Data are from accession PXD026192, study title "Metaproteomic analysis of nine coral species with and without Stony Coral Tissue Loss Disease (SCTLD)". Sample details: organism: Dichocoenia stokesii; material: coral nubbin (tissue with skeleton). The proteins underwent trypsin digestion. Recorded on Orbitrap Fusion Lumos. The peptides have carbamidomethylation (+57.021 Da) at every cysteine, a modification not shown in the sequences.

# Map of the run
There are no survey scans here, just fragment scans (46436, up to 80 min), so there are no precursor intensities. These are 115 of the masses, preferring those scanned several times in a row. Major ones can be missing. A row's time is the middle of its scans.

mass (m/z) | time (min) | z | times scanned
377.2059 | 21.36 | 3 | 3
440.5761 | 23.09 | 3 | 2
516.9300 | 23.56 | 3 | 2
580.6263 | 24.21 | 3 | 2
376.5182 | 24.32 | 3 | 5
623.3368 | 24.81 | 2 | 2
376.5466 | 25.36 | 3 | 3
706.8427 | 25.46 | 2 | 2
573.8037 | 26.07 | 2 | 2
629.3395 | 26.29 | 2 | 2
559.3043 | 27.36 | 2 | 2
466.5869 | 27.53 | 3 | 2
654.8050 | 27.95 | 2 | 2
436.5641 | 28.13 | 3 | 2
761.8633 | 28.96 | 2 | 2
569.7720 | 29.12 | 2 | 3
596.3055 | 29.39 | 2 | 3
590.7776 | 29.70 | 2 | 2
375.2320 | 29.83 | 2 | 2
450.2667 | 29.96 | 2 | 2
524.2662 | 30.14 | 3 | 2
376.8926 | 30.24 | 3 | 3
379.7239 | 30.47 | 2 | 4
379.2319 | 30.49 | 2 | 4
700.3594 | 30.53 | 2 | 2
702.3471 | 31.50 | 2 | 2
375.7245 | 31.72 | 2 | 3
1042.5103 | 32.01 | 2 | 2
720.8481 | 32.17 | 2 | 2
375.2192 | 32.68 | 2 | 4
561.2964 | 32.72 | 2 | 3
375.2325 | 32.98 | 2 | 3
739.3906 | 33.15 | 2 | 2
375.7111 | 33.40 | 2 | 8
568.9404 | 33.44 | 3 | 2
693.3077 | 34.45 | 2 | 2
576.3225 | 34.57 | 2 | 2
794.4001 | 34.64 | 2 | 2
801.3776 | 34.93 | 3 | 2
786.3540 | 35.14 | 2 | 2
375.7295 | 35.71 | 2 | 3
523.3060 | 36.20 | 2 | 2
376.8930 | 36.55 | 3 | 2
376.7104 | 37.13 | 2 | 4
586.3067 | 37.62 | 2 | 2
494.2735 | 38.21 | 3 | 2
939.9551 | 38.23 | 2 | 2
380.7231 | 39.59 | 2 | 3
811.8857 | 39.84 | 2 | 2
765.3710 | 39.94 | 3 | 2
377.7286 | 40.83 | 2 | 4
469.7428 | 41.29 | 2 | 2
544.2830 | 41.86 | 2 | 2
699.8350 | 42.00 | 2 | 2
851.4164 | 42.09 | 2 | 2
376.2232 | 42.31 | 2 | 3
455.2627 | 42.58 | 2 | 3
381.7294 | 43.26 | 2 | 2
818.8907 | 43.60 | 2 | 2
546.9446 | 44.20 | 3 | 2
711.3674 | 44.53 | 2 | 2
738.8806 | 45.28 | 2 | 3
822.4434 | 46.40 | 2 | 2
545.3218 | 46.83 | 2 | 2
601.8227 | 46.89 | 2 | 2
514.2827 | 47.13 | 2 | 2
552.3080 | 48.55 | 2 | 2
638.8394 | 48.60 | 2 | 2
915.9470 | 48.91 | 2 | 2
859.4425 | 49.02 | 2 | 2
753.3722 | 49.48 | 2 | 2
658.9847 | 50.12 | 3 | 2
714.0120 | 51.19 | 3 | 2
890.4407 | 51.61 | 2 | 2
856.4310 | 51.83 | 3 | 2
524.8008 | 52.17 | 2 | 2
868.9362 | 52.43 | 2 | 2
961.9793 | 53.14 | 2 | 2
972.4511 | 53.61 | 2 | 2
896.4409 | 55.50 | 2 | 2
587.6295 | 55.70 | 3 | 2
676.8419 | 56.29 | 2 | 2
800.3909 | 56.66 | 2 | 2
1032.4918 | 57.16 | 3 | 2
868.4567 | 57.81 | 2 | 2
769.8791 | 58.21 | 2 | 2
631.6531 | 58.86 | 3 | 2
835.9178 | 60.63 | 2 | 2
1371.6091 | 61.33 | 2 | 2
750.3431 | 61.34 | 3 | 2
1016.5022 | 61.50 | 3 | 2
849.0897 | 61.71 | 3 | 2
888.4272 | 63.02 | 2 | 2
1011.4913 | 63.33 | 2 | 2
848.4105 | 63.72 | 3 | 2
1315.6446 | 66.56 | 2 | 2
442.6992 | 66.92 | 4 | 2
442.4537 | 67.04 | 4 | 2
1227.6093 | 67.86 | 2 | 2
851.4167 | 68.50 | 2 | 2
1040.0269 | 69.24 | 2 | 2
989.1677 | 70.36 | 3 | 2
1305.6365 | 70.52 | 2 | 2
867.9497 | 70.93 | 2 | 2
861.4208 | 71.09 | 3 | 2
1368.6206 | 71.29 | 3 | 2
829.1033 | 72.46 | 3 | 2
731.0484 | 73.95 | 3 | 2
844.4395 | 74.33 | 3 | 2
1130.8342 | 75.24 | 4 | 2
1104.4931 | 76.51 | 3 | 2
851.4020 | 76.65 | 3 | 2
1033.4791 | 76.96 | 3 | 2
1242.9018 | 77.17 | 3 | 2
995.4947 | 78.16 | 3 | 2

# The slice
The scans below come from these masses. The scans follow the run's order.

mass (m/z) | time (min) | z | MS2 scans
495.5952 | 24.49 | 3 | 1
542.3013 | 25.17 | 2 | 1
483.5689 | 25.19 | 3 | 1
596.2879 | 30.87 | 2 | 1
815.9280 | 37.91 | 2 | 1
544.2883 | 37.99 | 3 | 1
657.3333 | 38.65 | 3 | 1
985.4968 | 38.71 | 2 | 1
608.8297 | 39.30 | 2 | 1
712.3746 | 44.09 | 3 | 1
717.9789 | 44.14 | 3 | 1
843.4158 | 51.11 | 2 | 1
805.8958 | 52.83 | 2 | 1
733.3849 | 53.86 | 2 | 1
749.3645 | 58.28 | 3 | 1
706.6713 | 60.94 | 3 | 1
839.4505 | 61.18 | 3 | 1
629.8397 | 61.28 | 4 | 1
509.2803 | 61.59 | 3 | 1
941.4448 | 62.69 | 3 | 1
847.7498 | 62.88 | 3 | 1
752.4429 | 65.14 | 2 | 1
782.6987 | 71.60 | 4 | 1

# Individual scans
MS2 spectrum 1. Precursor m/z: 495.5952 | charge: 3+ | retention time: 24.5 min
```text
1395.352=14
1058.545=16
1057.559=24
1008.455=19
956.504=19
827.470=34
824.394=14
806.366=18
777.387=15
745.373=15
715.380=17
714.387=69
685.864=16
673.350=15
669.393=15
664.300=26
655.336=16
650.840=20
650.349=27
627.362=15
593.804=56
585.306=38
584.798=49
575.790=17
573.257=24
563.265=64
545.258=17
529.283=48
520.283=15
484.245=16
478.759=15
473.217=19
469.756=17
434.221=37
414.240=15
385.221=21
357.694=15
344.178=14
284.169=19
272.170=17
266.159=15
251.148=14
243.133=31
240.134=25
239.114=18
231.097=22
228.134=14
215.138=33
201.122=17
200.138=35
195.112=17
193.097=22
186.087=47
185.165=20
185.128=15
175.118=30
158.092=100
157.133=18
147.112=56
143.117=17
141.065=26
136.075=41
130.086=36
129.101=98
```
Ions assigned: none made
First choice: no reliable match

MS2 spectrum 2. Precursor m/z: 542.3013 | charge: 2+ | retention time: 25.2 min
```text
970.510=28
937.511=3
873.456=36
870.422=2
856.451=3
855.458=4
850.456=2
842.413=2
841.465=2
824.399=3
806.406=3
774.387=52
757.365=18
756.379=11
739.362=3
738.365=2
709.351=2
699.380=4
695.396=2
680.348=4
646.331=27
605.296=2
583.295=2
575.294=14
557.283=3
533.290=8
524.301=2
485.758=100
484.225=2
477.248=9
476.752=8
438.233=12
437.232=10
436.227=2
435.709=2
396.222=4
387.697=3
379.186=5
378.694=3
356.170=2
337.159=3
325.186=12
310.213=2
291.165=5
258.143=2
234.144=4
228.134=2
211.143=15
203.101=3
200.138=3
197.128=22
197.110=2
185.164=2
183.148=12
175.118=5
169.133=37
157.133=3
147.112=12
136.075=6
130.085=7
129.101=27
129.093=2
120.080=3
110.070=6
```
Ions assigned:
147.112: y1
234.144: y2
291.165: y3
438.233: y4
575.294: y5
646.331: y6
774.387: y7
387.697: y7++
873.456: y8
437.232: y8++
970.510: y9
485.758: y9++
211.143: b2
310.213: b3
850.456: b8
129.101: y1-H2O
130.085: y1-NH3
557.283: y5-H2O
756.379: y7-H2O
757.365: y7-NH3
378.694: y7-H2O++
379.186: y7-NH3++
476.752: y9-H2O++
477.248: y9-NH3++
183.148: a2
533.290: prec-H2O++
169.133: internal PV-CO
197.128: internal PV
200.138: internal VQ-CO
228.134: internal VQ
325.186: internal PVQ
337.159: internal QAH
356.170: internal AHF
396.222: internal PVQA
436.227: internal VQAH
484.225: internal QAHF
680.348: internal PVQAHF
110.070: imm. H
120.080: imm. F
First choice: IPVQAHFGSK (prob. 99%)

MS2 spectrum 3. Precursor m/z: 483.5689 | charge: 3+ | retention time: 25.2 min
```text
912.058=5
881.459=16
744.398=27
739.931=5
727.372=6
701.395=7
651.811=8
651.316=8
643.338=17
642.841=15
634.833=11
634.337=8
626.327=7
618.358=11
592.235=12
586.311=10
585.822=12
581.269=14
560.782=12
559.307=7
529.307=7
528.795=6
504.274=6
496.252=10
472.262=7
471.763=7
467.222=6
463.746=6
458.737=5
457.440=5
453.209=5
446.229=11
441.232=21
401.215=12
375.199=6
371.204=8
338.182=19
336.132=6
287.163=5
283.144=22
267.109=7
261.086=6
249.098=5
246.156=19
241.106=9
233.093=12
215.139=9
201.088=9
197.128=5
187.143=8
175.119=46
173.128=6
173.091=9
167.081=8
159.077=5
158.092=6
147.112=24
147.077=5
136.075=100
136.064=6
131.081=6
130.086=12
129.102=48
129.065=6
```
Ions assigned:
175.119: y1
246.156: y2
375.199: y3
744.398: y7
881.459: y8
441.232: y8++
651.316: y11++
158.092: y1-NH3
727.372: y7-NH3
496.252: y9-H2O++
560.782: y10-H2O++
283.144: a2
136.075: imm. Y
First choice: FYEQHGQLAEAR (prob. 95%)

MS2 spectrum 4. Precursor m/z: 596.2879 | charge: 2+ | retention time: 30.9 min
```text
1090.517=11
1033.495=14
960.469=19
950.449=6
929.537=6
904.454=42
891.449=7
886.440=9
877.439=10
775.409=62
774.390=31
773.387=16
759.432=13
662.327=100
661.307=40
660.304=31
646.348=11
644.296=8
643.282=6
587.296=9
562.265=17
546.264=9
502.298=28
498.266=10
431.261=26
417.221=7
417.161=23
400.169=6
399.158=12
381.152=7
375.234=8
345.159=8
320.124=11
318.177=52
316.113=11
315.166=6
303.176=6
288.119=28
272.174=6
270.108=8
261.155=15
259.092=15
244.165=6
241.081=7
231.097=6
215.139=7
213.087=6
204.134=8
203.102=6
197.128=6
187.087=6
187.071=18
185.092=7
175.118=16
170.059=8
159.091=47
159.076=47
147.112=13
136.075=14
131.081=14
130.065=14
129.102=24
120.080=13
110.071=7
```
Ions assigned:
147.112: y1
204.134: y2
261.155: y3
318.177: y4
431.261: y5
502.298: y6
662.327: y7
775.409: y8
904.454: y9
1033.495: y10
1090.517: y11
159.076: b2
288.119: b3
417.161: b4
129.102: y1-H2O
886.440: y9-H2O
270.108: b3-H2O
131.081: a2
187.071: internal GE
241.081: internal EE-H2O
259.092: internal EE
316.113: internal GEE
345.159: internal ICA
First choice: TGEEICALGGGK (prob. 99%)
Probable co-eluting peptide: ETWLNENQR, 2+, precursor 595.28. Ions: y1 175.118, b2 231.097, y2 303.176, y3 417.221, y4 546.264, y5 660.304, y6 773.387

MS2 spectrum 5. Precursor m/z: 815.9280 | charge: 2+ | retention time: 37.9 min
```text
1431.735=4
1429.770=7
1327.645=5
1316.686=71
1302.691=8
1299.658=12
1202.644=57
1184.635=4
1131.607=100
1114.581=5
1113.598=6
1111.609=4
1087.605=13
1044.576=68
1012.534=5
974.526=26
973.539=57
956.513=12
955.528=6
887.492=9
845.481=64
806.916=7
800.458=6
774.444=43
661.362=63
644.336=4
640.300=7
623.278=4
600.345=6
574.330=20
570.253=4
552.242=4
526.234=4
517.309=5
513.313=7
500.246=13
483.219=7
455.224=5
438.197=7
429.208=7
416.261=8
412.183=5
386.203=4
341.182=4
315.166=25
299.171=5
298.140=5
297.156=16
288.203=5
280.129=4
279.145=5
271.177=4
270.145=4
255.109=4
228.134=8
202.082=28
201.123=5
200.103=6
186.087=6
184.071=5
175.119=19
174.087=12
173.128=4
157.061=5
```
Ions assigned:
175.119: y1
288.203: y2
416.261: y4
517.309: y5
574.330: y6
661.362: y7
774.444: y8
845.481: y9
973.539: y10
1044.576: y11
1131.607: y12
1202.644: y13
1316.686: y14
1429.770: y15
202.082: b2
315.166: b3
429.208: b4
500.246: b5
271.177: y2-NH3
644.336: y7-NH3
955.528: y10-H2O
956.513: y10-NH3
1113.598: y12-H2O
1114.581: y12-NH3
1184.635: y13-H2O
1299.658: y14-NH3
184.071: b2-H2O
297.156: b3-H2O
298.140: b3-NH3
412.183: b4-NH3
483.219: b5-NH3
570.253: b6-NH3
640.300: b7-H2O
174.087: a2
806.916: prec-H2O++
173.128: internal SL-CO
186.087: internal NA
200.103: internal AQ
201.123: internal SL
228.134: internal LN
299.171: internal LNA
386.203: internal SLNA
First choice: NSLNASAQAISGTGALR (prob. 99%)

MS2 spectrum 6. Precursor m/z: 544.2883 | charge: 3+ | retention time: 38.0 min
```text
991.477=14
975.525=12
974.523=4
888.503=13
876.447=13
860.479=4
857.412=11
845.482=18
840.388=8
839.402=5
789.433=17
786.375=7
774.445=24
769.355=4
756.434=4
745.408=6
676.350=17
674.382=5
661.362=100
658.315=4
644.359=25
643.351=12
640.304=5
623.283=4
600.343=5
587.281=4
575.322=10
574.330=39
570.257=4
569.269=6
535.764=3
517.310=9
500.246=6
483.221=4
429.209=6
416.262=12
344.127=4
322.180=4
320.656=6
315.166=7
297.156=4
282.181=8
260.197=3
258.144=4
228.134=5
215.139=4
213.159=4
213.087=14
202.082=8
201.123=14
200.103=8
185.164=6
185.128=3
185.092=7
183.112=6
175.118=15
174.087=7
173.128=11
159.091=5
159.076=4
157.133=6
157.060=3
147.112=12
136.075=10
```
The same neutral mass as scan 5, in a different charge state and at about the same time. Recurring here: that scan's b5, y1, y4, y5, y6, y7, y8 and y9.
Ions assigned:
175.118: y1
416.262: y4
517.310: y5
574.330: y6
661.362: y7
774.445: y8
845.482: y9
202.082: b2
315.166: b3
429.209: b4
500.246: b5
587.281: b6
658.315: b7
786.375: b8
857.412: b9
643.351: y7-H2O
322.180: y7-H2O++
756.434: y8-H2O
297.156: b3-H2O
483.221: b5-NH3
569.269: b6-H2O
640.304: b7-H2O
839.402: b9-H2O
840.388: b9-NH3
174.087: a2
157.133: internal AI-CO
159.076: internal AS
173.128: internal SL-CO
183.112: internal SL-H2O
185.128: internal AI
200.103: internal AQ
201.123: internal SL
228.134: internal LN
258.144: internal ISG
First choice: NSLNASAQAISGTGALR (prob. 99%)

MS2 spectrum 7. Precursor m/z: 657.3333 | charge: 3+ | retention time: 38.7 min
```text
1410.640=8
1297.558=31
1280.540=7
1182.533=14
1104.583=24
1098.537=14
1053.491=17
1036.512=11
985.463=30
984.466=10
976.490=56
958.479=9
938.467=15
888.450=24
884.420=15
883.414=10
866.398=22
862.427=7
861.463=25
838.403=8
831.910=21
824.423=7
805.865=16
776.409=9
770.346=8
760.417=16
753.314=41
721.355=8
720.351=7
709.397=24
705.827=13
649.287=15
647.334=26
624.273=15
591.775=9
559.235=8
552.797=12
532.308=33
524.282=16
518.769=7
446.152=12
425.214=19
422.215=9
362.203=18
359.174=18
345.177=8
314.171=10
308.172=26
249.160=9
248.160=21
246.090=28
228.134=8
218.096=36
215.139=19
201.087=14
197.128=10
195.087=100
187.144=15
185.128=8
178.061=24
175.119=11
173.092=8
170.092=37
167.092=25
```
Ions assigned:
248.160: y2
362.203: y3
532.308: y5
647.334: y6
760.417: y7
861.463: y8
976.490: y9
1104.583: y10
552.797: y10++
831.910: y15++
888.450: y16++
195.087: b2
308.172: b3
422.215: b4
624.273: b6
753.314: b7
866.398: b8
345.177: y3-NH3
173.092: y3-NH3++
958.479: y9-H2O
167.092: a2
838.403: a8
187.144: internal TI-CO
197.128: internal TI-H2O
215.139: internal TI
228.134: internal IN
446.152: internal NSDE
First choice: GHINSDEIKDTIDGLNTK (prob. 99%)

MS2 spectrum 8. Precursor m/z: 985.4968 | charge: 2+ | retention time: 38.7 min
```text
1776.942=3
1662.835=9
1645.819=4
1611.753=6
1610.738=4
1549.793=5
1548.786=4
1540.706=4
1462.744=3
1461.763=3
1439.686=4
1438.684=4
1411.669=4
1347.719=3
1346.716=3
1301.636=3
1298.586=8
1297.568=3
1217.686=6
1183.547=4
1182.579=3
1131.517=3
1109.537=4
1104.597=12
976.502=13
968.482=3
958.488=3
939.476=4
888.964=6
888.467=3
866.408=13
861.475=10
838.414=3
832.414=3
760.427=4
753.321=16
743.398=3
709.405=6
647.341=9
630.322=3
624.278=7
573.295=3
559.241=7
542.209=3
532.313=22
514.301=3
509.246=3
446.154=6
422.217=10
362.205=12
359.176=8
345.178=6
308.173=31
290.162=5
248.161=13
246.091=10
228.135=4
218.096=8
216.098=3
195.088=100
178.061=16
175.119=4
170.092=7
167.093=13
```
Same neutral mass as scan 7, at another charge and at about the same time. Shared peaks include scan 7's y3, y5, y6, y7, y8, y9, y10 and y16++.
Ions assigned:
248.161: y2
362.205: y3
532.313: y5
647.341: y6
760.427: y7
861.475: y8
976.502: y9
1104.597: y10
1217.686: y11
1346.716: y12
1461.763: y13
1548.786: y14
1662.835: y15
888.467: y16++
195.088: b2
308.173: b3
422.217: b4
509.246: b5
624.278: b6
753.321: b7
866.408: b8
1109.537: b10
1438.684: b13
345.178: y3-NH3
514.301: y5-H2O
630.322: y6-NH3
743.398: y7-NH3
958.488: y9-H2O
1645.819: y15-NH3
290.162: b3-H2O
167.093: a2
838.414: a8
216.098: internal NT
228.135: internal IN
446.154: internal NSDE
1347.719: y12 isotope
1439.686: b13 isotope
1549.793: y14 isotope
First choice: GHINSDEIKDTIDGLNTK (prob. 99%)

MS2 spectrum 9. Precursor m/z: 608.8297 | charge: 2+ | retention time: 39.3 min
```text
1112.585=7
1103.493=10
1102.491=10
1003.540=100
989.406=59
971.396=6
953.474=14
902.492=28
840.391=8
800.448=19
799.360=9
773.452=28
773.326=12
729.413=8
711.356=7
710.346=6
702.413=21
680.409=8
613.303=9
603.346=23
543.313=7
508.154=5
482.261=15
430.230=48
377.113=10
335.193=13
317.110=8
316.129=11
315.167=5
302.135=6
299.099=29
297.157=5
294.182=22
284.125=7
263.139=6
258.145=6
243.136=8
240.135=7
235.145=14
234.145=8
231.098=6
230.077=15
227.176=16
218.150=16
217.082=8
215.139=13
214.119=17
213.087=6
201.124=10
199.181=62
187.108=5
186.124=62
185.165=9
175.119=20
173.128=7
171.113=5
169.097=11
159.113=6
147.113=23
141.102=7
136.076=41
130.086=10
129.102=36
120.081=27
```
Ions assigned:
175.119: y1
603.346: y5
702.413: y6
773.452: y7
902.492: y8
1003.540: y9
214.119: b2
315.167: b3
297.157: b3-H2O
186.124: a2
240.135: internal AVS-H2O
258.145: internal AVS
284.125: internal TEA-H2O
302.135: internal TEA
First choice: NVTEAVSLVER (prob. 99%)

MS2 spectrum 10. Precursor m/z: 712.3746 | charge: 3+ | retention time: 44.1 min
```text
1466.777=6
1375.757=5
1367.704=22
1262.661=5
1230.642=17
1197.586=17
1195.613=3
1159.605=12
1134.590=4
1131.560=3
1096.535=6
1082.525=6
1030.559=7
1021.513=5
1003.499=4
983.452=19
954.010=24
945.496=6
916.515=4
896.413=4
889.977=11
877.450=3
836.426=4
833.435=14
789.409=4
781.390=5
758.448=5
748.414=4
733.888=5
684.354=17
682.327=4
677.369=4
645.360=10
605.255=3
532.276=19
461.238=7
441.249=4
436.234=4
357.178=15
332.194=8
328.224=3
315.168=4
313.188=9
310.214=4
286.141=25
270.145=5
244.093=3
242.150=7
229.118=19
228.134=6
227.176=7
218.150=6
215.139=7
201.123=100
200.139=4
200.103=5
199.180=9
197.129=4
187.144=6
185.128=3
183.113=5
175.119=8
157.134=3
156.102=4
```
Ions assigned:
218.150: y2
332.194: y3
461.238: y4
532.276: y5
645.360: y6
758.448: y7
916.515: y9
1030.559: y10
1159.605: y11
1230.642: y12
1367.704: y13
684.354: y13++
1466.777: y14
733.888: y14++
833.435: y16++
889.977: y17++
954.010: y19++
229.118: b2
286.141: b3
357.178: b4
200.139: y2-H2O
315.168: y3-NH3
789.409: y15-NH3++
945.496: y19-NH3++
201.123: a2
157.134: internal AI-CO
185.128: internal AI
187.144: internal TL-CO
197.129: internal TL-H2O
199.180: internal LI-CO
200.103: internal AQ
215.139: internal TL
227.176: internal LI
228.134: internal QV
242.150: internal IGA
244.093: internal EN
310.214: internal TLI-H2O
313.188: internal IAQ
328.224: internal TLI
436.234: internal AQVH
First choice: DIGAIAQVHAENGTLIAENAK (prob. 99%)

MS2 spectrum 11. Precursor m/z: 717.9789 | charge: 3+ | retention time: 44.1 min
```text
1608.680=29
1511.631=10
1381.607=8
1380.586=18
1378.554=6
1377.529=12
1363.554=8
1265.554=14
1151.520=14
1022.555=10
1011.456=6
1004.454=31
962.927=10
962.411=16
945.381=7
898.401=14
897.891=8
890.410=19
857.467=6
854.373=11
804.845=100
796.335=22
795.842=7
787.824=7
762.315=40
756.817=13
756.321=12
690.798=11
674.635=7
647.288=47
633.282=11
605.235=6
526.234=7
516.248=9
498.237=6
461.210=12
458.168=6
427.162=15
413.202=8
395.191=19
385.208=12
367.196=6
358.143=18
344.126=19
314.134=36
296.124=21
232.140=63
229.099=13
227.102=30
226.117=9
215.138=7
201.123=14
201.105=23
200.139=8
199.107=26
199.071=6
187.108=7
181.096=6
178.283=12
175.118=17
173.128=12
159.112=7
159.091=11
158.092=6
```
Ions assigned:
175.118: y1
232.140: y2
461.210: y4
647.288: y5
762.315: y6
890.410: y7
1004.454: y8
1151.520: y9
1265.554: y10
633.282: y10++
1380.586: y11
690.798: y11++
1511.631: y12
756.321: y12++
1608.680: y13
804.845: y13++
854.373: y14++
897.891: y15++
962.411: y16++
229.099: b2
358.143: b3
158.092: y1-NH3
1363.554: y11-NH3
795.842: y13-H2O++
796.335: y13-NH3++
427.162: b4-H2O
526.234: b5-H2O
201.105: a2
159.112: internal SV-CO
187.108: internal SV
199.107: internal PE-CO
227.102: internal PE
296.124: internal PES-H2O
314.134: internal PES
344.126: internal PMD
413.202: internal PESV
458.168: internal PMDN
605.235: internal PMDNF
159.091: imm. W
756.817: y12++ isotope
898.401: y15++ isotope
First choice: MPESVPMDNFNKDWNDGR (prob. 99%)

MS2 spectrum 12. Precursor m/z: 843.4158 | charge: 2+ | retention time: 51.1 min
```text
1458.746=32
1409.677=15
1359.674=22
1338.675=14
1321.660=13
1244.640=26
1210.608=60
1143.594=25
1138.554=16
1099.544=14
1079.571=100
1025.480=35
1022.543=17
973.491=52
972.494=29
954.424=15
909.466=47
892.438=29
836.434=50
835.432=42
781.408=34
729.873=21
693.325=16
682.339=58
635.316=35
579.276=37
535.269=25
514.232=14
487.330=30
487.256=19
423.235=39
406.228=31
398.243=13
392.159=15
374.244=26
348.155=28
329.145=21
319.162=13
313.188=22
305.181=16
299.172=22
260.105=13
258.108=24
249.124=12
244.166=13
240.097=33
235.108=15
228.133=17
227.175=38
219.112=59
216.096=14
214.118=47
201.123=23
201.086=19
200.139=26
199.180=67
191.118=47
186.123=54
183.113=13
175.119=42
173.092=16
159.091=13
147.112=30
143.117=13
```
Ions assigned:
147.112: y1
305.181: y3
406.228: y4
535.269: y5
682.339: y6
781.408: y7
909.466: y8
1022.543: y9
1079.571: y10
1210.608: y11
1338.675: y12
219.112: b2
348.155: b3
200.139: y2-H2O
201.123: y2-NH3
892.438: y8-NH3
191.118: a2
299.172: internal GIQ
329.145: internal AEQ
First choice: FAEQMGIQVFETSAK (prob. 99%)

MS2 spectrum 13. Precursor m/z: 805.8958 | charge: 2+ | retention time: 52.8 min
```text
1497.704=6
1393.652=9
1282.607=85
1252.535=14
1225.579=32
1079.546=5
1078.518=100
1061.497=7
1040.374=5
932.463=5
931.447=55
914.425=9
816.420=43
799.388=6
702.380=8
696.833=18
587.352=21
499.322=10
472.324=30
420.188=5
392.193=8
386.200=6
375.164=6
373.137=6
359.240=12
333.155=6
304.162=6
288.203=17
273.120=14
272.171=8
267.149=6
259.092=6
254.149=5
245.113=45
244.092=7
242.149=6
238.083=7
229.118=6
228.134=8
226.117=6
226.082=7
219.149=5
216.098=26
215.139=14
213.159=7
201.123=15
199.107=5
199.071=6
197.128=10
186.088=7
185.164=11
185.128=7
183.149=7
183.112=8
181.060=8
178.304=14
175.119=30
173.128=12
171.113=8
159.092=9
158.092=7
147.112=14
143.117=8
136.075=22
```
Ions assigned:
175.119: y1
288.203: y2
359.240: y3
472.324: y4
587.352: y5
702.380: y6
816.420: y7
931.447: y8
1078.518: y9
1225.579: y10
1282.607: y11
1497.704: y13
201.123: b2
386.200: b4
158.092: y1-NH3
799.388: y7-NH3
914.425: y8-NH3
1061.497: y9-NH3
1393.652: y12-NH3
696.833: y12-H2O++
183.112: b2-H2O
173.128: a2
185.128: internal LA
186.088: internal QG
216.098: internal SQ
229.118: internal DL
273.120: internal SQG
333.155: internal QGF
420.188: internal SQGF
First choice: ISQGFFDNDDLALR (prob. 99%)

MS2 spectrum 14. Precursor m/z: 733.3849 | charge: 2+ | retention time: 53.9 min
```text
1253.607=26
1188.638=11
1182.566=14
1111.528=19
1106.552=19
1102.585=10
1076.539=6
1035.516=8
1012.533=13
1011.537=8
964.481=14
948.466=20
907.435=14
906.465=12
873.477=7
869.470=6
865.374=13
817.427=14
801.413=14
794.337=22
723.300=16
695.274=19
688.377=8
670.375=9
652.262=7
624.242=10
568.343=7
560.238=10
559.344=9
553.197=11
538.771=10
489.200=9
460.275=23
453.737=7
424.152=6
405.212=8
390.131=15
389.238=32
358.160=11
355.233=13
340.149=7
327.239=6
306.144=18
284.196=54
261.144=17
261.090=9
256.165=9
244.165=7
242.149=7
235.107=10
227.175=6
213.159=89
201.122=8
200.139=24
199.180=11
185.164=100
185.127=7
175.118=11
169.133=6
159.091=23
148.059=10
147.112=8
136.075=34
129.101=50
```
Ions assigned:
148.059: y1
261.144: y2
389.238: y3
460.275: y4
559.344: y5
817.427: y7
948.466: y8
1111.528: y9
1182.566: y10
1253.607: y11
213.159: b2
284.196: b3
355.233: b4
670.375: y6-H2O
185.164: a2
327.239: a4
185.127: internal LA
200.139: internal AK
235.107: internal AY
256.165: internal LAA
261.090: internal ME
306.144: internal AAY
340.149: internal EEV-H2O
358.160: internal EEV
390.131: internal MEE
424.152: internal YME
489.200: internal MEEV
553.197: internal YMEE
136.075: imm. Y
First choice: VLAAYMEEVAKIQ[+0.9840] (prob. 99%)

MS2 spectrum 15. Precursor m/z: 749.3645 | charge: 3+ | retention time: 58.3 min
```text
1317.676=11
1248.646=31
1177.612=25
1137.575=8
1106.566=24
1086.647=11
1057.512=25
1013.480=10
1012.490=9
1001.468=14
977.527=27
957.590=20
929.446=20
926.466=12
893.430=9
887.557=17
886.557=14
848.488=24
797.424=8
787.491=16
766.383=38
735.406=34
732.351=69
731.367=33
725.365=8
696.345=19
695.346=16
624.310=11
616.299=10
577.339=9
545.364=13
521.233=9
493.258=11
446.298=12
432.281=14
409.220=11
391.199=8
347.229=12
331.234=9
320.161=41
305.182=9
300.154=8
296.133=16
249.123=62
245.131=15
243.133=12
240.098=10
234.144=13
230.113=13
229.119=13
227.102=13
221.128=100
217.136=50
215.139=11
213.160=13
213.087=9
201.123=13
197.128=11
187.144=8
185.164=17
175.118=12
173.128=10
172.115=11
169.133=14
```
Ions assigned:
305.182: y3
797.424: y8
926.466: y9
1057.512: y10
1317.676: y12
893.430: y16++
1001.468: y18++
245.131: b2
929.446: b8
201.123: y2-NH3
217.136: a2
First choice: MLESPELEFIMEAHNGLSAK (prob. 90%)
Probable co-eluting peptide: TGHLSQAAYTQQAVEILTALK, 3+, precursor 748.41. Ions: b3 296.133, y3 331.234, b4 409.220, y4 432.281, y5 545.364, b6 624.310, b7 695.346, b8 766.383, y7 787.491, y8 886.557, y9 957.590

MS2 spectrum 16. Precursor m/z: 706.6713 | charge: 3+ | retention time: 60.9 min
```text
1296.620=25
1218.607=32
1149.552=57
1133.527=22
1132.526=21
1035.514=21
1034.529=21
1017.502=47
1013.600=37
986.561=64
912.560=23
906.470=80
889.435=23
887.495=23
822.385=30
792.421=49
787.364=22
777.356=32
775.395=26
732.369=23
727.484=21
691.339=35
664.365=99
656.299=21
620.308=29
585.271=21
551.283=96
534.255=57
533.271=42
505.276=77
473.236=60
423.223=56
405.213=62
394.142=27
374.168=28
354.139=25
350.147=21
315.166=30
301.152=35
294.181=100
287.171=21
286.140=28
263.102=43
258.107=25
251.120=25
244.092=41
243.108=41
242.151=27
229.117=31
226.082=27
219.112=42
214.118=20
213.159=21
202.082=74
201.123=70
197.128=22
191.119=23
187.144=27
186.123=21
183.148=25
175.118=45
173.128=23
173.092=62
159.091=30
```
Ions assigned:
294.181: y2
423.223: y3
551.283: y4
664.365: y5
792.421: y6
906.470: y7
1034.529: y8
1149.552: y9
1296.620: y10
173.092: b2
374.168: b4
473.236: b5
620.308: b6
691.339: b7
822.385: b8
405.213: y3-H2O
533.271: y4-H2O
534.255: y4-NH3
775.395: y6-NH3
889.435: y7-NH3
1017.502: y8-NH3
1132.526: y9-NH3
186.123: internal NV-CO
191.119: internal FA-CO
202.082: internal SN
214.118: internal NV
219.112: internal FA
242.151: internal QI
243.108: internal QN
244.092: internal DQ
258.107: internal QE
263.102: internal FD
301.152: internal SNV
394.142: internal MFD
1133.527: y9-NH3 isotope
First choice: ATSNVFAMFDQNQIQEFK (prob. 99%)

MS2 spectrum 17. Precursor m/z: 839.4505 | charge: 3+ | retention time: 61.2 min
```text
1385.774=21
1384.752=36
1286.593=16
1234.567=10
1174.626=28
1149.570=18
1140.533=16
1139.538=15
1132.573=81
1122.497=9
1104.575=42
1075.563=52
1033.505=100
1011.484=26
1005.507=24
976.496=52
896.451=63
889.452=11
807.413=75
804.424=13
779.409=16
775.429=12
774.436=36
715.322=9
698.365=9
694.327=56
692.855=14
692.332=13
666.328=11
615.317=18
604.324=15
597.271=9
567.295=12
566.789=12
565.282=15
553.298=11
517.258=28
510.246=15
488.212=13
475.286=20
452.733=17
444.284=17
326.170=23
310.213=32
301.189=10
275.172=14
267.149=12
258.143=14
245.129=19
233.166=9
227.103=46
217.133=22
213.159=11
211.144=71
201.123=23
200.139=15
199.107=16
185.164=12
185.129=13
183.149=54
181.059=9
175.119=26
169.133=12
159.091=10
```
Ions assigned:
275.172: y2
475.286: y4
604.324: y5
774.436: y7
889.452: y8
976.496: y9
1075.563: y10
1174.626: y11
1384.752: y13
565.282: b5
694.327: b6
807.413: b7
452.733: b8++
1033.505: b9
517.258: b9++
1132.573: b10
566.789: b10++
615.317: b11++
258.143: y2-NH3
666.328: a6
779.409: a7
1005.507: a9
1104.575: a10
183.149: internal IP-CO
185.164: internal LV-CO
199.107: internal PE-CO
201.123: internal SL
211.144: internal IP
213.159: internal LV
227.103: internal PE
310.213: internal VPL
326.170: internal PEV
567.295: b10++ isotope
First choice: GHRVDEIPEVPLVVSDGIESLQK (prob. 99%)

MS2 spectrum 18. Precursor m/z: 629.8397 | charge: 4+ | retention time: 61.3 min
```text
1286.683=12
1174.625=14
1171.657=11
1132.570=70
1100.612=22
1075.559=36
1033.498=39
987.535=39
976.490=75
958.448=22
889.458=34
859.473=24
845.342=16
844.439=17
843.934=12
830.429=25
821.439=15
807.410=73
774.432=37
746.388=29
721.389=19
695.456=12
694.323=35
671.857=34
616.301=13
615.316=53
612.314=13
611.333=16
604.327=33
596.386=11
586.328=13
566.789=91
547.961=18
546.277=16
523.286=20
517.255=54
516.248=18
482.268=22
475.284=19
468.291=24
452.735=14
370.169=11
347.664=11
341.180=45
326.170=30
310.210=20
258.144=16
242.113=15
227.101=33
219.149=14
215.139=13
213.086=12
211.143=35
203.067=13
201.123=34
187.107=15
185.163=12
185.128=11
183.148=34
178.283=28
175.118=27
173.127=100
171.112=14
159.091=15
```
The same neutral mass as scan 17, in a different charge state and at about the same time. Recurring here: scan 17's b11++, y4, y5, y7, y8, y9, y10 and y11.
Ions assigned:
475.284: y4
604.327: y5
774.432: y7
889.458: y8
976.490: y9
1075.559: y10
1174.625: y11
694.323: b6
347.664: b6++
807.410: b7
452.735: b8++
1033.498: b9
517.255: b9++
1132.570: b10
566.789: b10++
615.316: b11++
671.857: b12++
721.389: b13++
258.144: y2-NH3
171.112: internal GI
173.127: internal SL-CO
183.148: internal IP-CO
187.107: internal VS
201.123: internal SL
203.067: internal SD
211.143: internal IP
227.101: internal PE
310.210: internal VPL
326.170: internal PEV
611.333: internal PLVVSD
First choice: GHRVDEIPEVPLVVSDGIESLQK (prob. 99%)

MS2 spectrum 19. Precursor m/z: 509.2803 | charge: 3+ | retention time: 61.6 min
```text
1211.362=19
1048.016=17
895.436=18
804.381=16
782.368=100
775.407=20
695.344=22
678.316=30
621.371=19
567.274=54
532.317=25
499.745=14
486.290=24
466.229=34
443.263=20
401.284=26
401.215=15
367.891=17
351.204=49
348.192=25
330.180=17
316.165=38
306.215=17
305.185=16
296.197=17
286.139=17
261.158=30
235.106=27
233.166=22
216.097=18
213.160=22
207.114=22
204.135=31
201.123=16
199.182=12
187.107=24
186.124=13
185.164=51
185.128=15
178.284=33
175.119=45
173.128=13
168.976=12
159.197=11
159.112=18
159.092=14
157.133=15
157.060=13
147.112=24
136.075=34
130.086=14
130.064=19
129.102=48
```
Ions assigned:
147.112: y1
204.135: y2
351.204: y3
466.229: y4
567.274: y5
695.344: y6
782.368: y7
895.436: y8
187.107: b2
129.102: y1-H2O
130.086: y1-NH3
186.124: y2-H2O
678.316: y6-NH3
316.165: b3-H2O
159.112: a2
330.180: internal SFL-H2O
348.192: internal SFL
First choice: VSFLLAISQTDFGK (prob. 99%)

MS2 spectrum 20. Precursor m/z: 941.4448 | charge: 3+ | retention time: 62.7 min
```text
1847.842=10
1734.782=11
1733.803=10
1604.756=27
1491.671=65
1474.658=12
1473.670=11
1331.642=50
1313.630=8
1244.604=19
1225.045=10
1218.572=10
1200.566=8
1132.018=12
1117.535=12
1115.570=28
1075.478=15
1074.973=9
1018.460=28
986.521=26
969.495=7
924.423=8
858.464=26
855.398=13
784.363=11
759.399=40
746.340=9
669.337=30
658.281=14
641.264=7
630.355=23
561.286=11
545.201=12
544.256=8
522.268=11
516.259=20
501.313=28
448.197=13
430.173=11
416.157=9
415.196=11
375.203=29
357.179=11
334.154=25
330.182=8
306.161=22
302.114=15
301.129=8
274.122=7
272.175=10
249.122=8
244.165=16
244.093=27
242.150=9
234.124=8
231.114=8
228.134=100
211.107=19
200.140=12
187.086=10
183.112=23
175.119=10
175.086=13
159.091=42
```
Ions assigned:
1331.642: y11
1733.803: y15
1847.842: y16
924.423: y16++
1074.973: y18++
228.134: b2
375.203: b3
561.286: b4
1491.671: b12
415.196: y7-NH3++
1313.630: y11-H2O
211.107: b2-NH3
544.256: b4-NH3
1473.670: b12-H2O
1474.658: b12-NH3
200.140: a2
448.197: internal NFW
159.091: imm. W
1075.478: y18++ isotope
First choice: LNFWLDWNDLSSEEQVEETRPKS (prob. 80%)

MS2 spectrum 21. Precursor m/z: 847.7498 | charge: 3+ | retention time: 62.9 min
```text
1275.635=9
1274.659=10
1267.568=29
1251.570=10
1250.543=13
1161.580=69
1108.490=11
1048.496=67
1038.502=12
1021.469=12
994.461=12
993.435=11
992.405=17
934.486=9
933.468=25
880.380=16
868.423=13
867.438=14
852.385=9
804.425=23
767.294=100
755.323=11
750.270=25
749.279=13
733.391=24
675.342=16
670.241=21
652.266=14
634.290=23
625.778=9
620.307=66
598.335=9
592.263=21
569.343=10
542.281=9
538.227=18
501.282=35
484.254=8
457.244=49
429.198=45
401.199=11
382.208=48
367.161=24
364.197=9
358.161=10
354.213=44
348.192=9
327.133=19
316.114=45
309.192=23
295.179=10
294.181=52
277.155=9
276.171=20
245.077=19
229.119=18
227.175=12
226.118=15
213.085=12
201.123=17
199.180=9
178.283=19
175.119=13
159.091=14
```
Ions assigned:
294.181: y2
457.244: y3
620.307: y4
733.391: y5
804.425: y6
933.468: y7
1048.496: y8
1161.580: y9
1274.659: y10
276.171: b2
501.282: b5
598.335: b6
348.192: b7++
867.438: b9
1038.502: b11
1267.568: b13
634.290: b13++
277.155: y2-NH3
484.254: b5-NH3
1021.469: b11-NH3
1250.543: b13-NH3
625.778: b13-NH3++
199.180: internal II-CO
201.123: internal DI-CO
226.118: internal GPA
227.175: internal II
229.119: internal DI
245.077: internal DE
316.114: internal DEA
327.133: internal YY
354.213: internal KGPA
358.161: internal IDE
367.161: internal PPGD
429.198: internal IDEA
538.227: internal PPGDGN
First choice: FKGPAPPGDGNNDIIDEAIYYFK (prob. 99%)

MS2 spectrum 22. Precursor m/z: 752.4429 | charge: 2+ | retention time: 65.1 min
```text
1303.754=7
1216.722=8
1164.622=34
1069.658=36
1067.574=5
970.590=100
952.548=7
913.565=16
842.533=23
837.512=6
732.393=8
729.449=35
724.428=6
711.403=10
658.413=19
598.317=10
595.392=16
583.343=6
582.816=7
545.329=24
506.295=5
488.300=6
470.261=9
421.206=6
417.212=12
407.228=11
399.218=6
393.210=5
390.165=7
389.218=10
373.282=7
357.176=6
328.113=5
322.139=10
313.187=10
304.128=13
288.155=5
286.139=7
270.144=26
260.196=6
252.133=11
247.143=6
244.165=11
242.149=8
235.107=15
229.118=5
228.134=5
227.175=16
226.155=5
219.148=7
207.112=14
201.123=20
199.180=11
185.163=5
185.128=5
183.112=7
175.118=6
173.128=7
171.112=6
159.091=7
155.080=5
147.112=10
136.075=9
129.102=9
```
Ions assigned: none made
First choice: not identified

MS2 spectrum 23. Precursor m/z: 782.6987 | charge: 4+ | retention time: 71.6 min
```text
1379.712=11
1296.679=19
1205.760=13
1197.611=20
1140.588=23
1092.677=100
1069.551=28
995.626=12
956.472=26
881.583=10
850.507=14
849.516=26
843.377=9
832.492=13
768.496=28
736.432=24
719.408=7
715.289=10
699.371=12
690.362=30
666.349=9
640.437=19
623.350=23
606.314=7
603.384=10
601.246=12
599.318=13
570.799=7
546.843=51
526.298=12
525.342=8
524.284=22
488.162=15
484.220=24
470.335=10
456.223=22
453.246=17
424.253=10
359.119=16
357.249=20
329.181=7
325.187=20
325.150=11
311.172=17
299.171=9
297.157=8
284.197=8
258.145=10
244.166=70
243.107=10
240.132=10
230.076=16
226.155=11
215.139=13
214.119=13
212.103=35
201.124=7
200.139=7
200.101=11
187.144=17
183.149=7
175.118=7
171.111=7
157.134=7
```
Ions assigned:
244.166: y2
357.249: y3
470.335: y4
640.437: y6
768.496: y7
881.583: y8
995.626: y9
1092.677: y10
546.843: y10++
1205.760: y11
603.384: y11++
230.076: b2
359.119: b3
488.162: b4
601.246: b5
715.289: b6
843.377: b7
956.472: b8
1069.551: b9
1140.588: b10
570.799: b10++
1197.611: b11
1296.679: b12
699.371: b13++
226.155: y2-H2O
1379.712: b13-H2O
690.362: b13-H2O++
171.111: internal AV
187.144: internal TI-CO
200.101: internal AQ
201.124: internal VT
212.103: internal PN
214.119: internal GGV
215.139: internal TI
240.132: internal GVT-H2O
243.107: internal QGG
258.145: internal GVT
284.197: internal AVL
299.171: internal QAV
325.187: internal LPN
329.181: internal AGVT
424.253: internal VLPN
453.246: internal PNIQ
524.284: internal PNIQA
623.350: internal PNIQAV
First choice: NDEELNKLLAGVTIAQGGVLPNIQAVLLPK (prob. 99%)

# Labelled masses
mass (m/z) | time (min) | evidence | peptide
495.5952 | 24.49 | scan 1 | not assigned
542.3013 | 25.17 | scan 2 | IPVQAHFGSK
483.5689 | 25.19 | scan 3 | FYEQHGQLAEAR
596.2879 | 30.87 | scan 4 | TGEEICALGGGK
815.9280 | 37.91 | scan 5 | NSLNASAQAISGTGALR
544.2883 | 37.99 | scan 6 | NSLNASAQAISGTGALR
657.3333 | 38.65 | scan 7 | GHINSDEIKDTIDGLNTK
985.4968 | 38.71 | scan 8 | GHINSDEIKDTIDGLNTK
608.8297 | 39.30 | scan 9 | NVTEAVSLVER
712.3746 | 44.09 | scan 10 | DIGAIAQVHAENGTLIAENAK
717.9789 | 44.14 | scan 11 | MPESVPMDNFNKDWNDGR
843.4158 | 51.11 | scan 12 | FAEQMGIQVFETSAK
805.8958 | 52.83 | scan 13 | ISQGFFDNDDLALR
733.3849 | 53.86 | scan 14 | VLAAYMEEVAKIQ[+0.9840]
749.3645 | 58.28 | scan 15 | MLESPELEFIMEAHNGLSAK
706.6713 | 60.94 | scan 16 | ATSNVFAMFDQNQIQEFK
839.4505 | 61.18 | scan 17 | GHRVDEIPEVPLVVSDGIESLQK
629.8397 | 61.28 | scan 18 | GHRVDEIPEVPLVVSDGIESLQK
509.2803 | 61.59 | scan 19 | VSFLLAISQTDFGK
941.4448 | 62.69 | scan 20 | LNFWLDWNDLSSEEQVEETRPKS (uncertain)
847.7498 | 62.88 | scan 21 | FKGPAPPGDGNNDIIDEAIYYFK
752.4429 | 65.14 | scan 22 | not assigned
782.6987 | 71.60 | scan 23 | NDEELNKLLAGVTIAQGGVLPNIQAVLLPK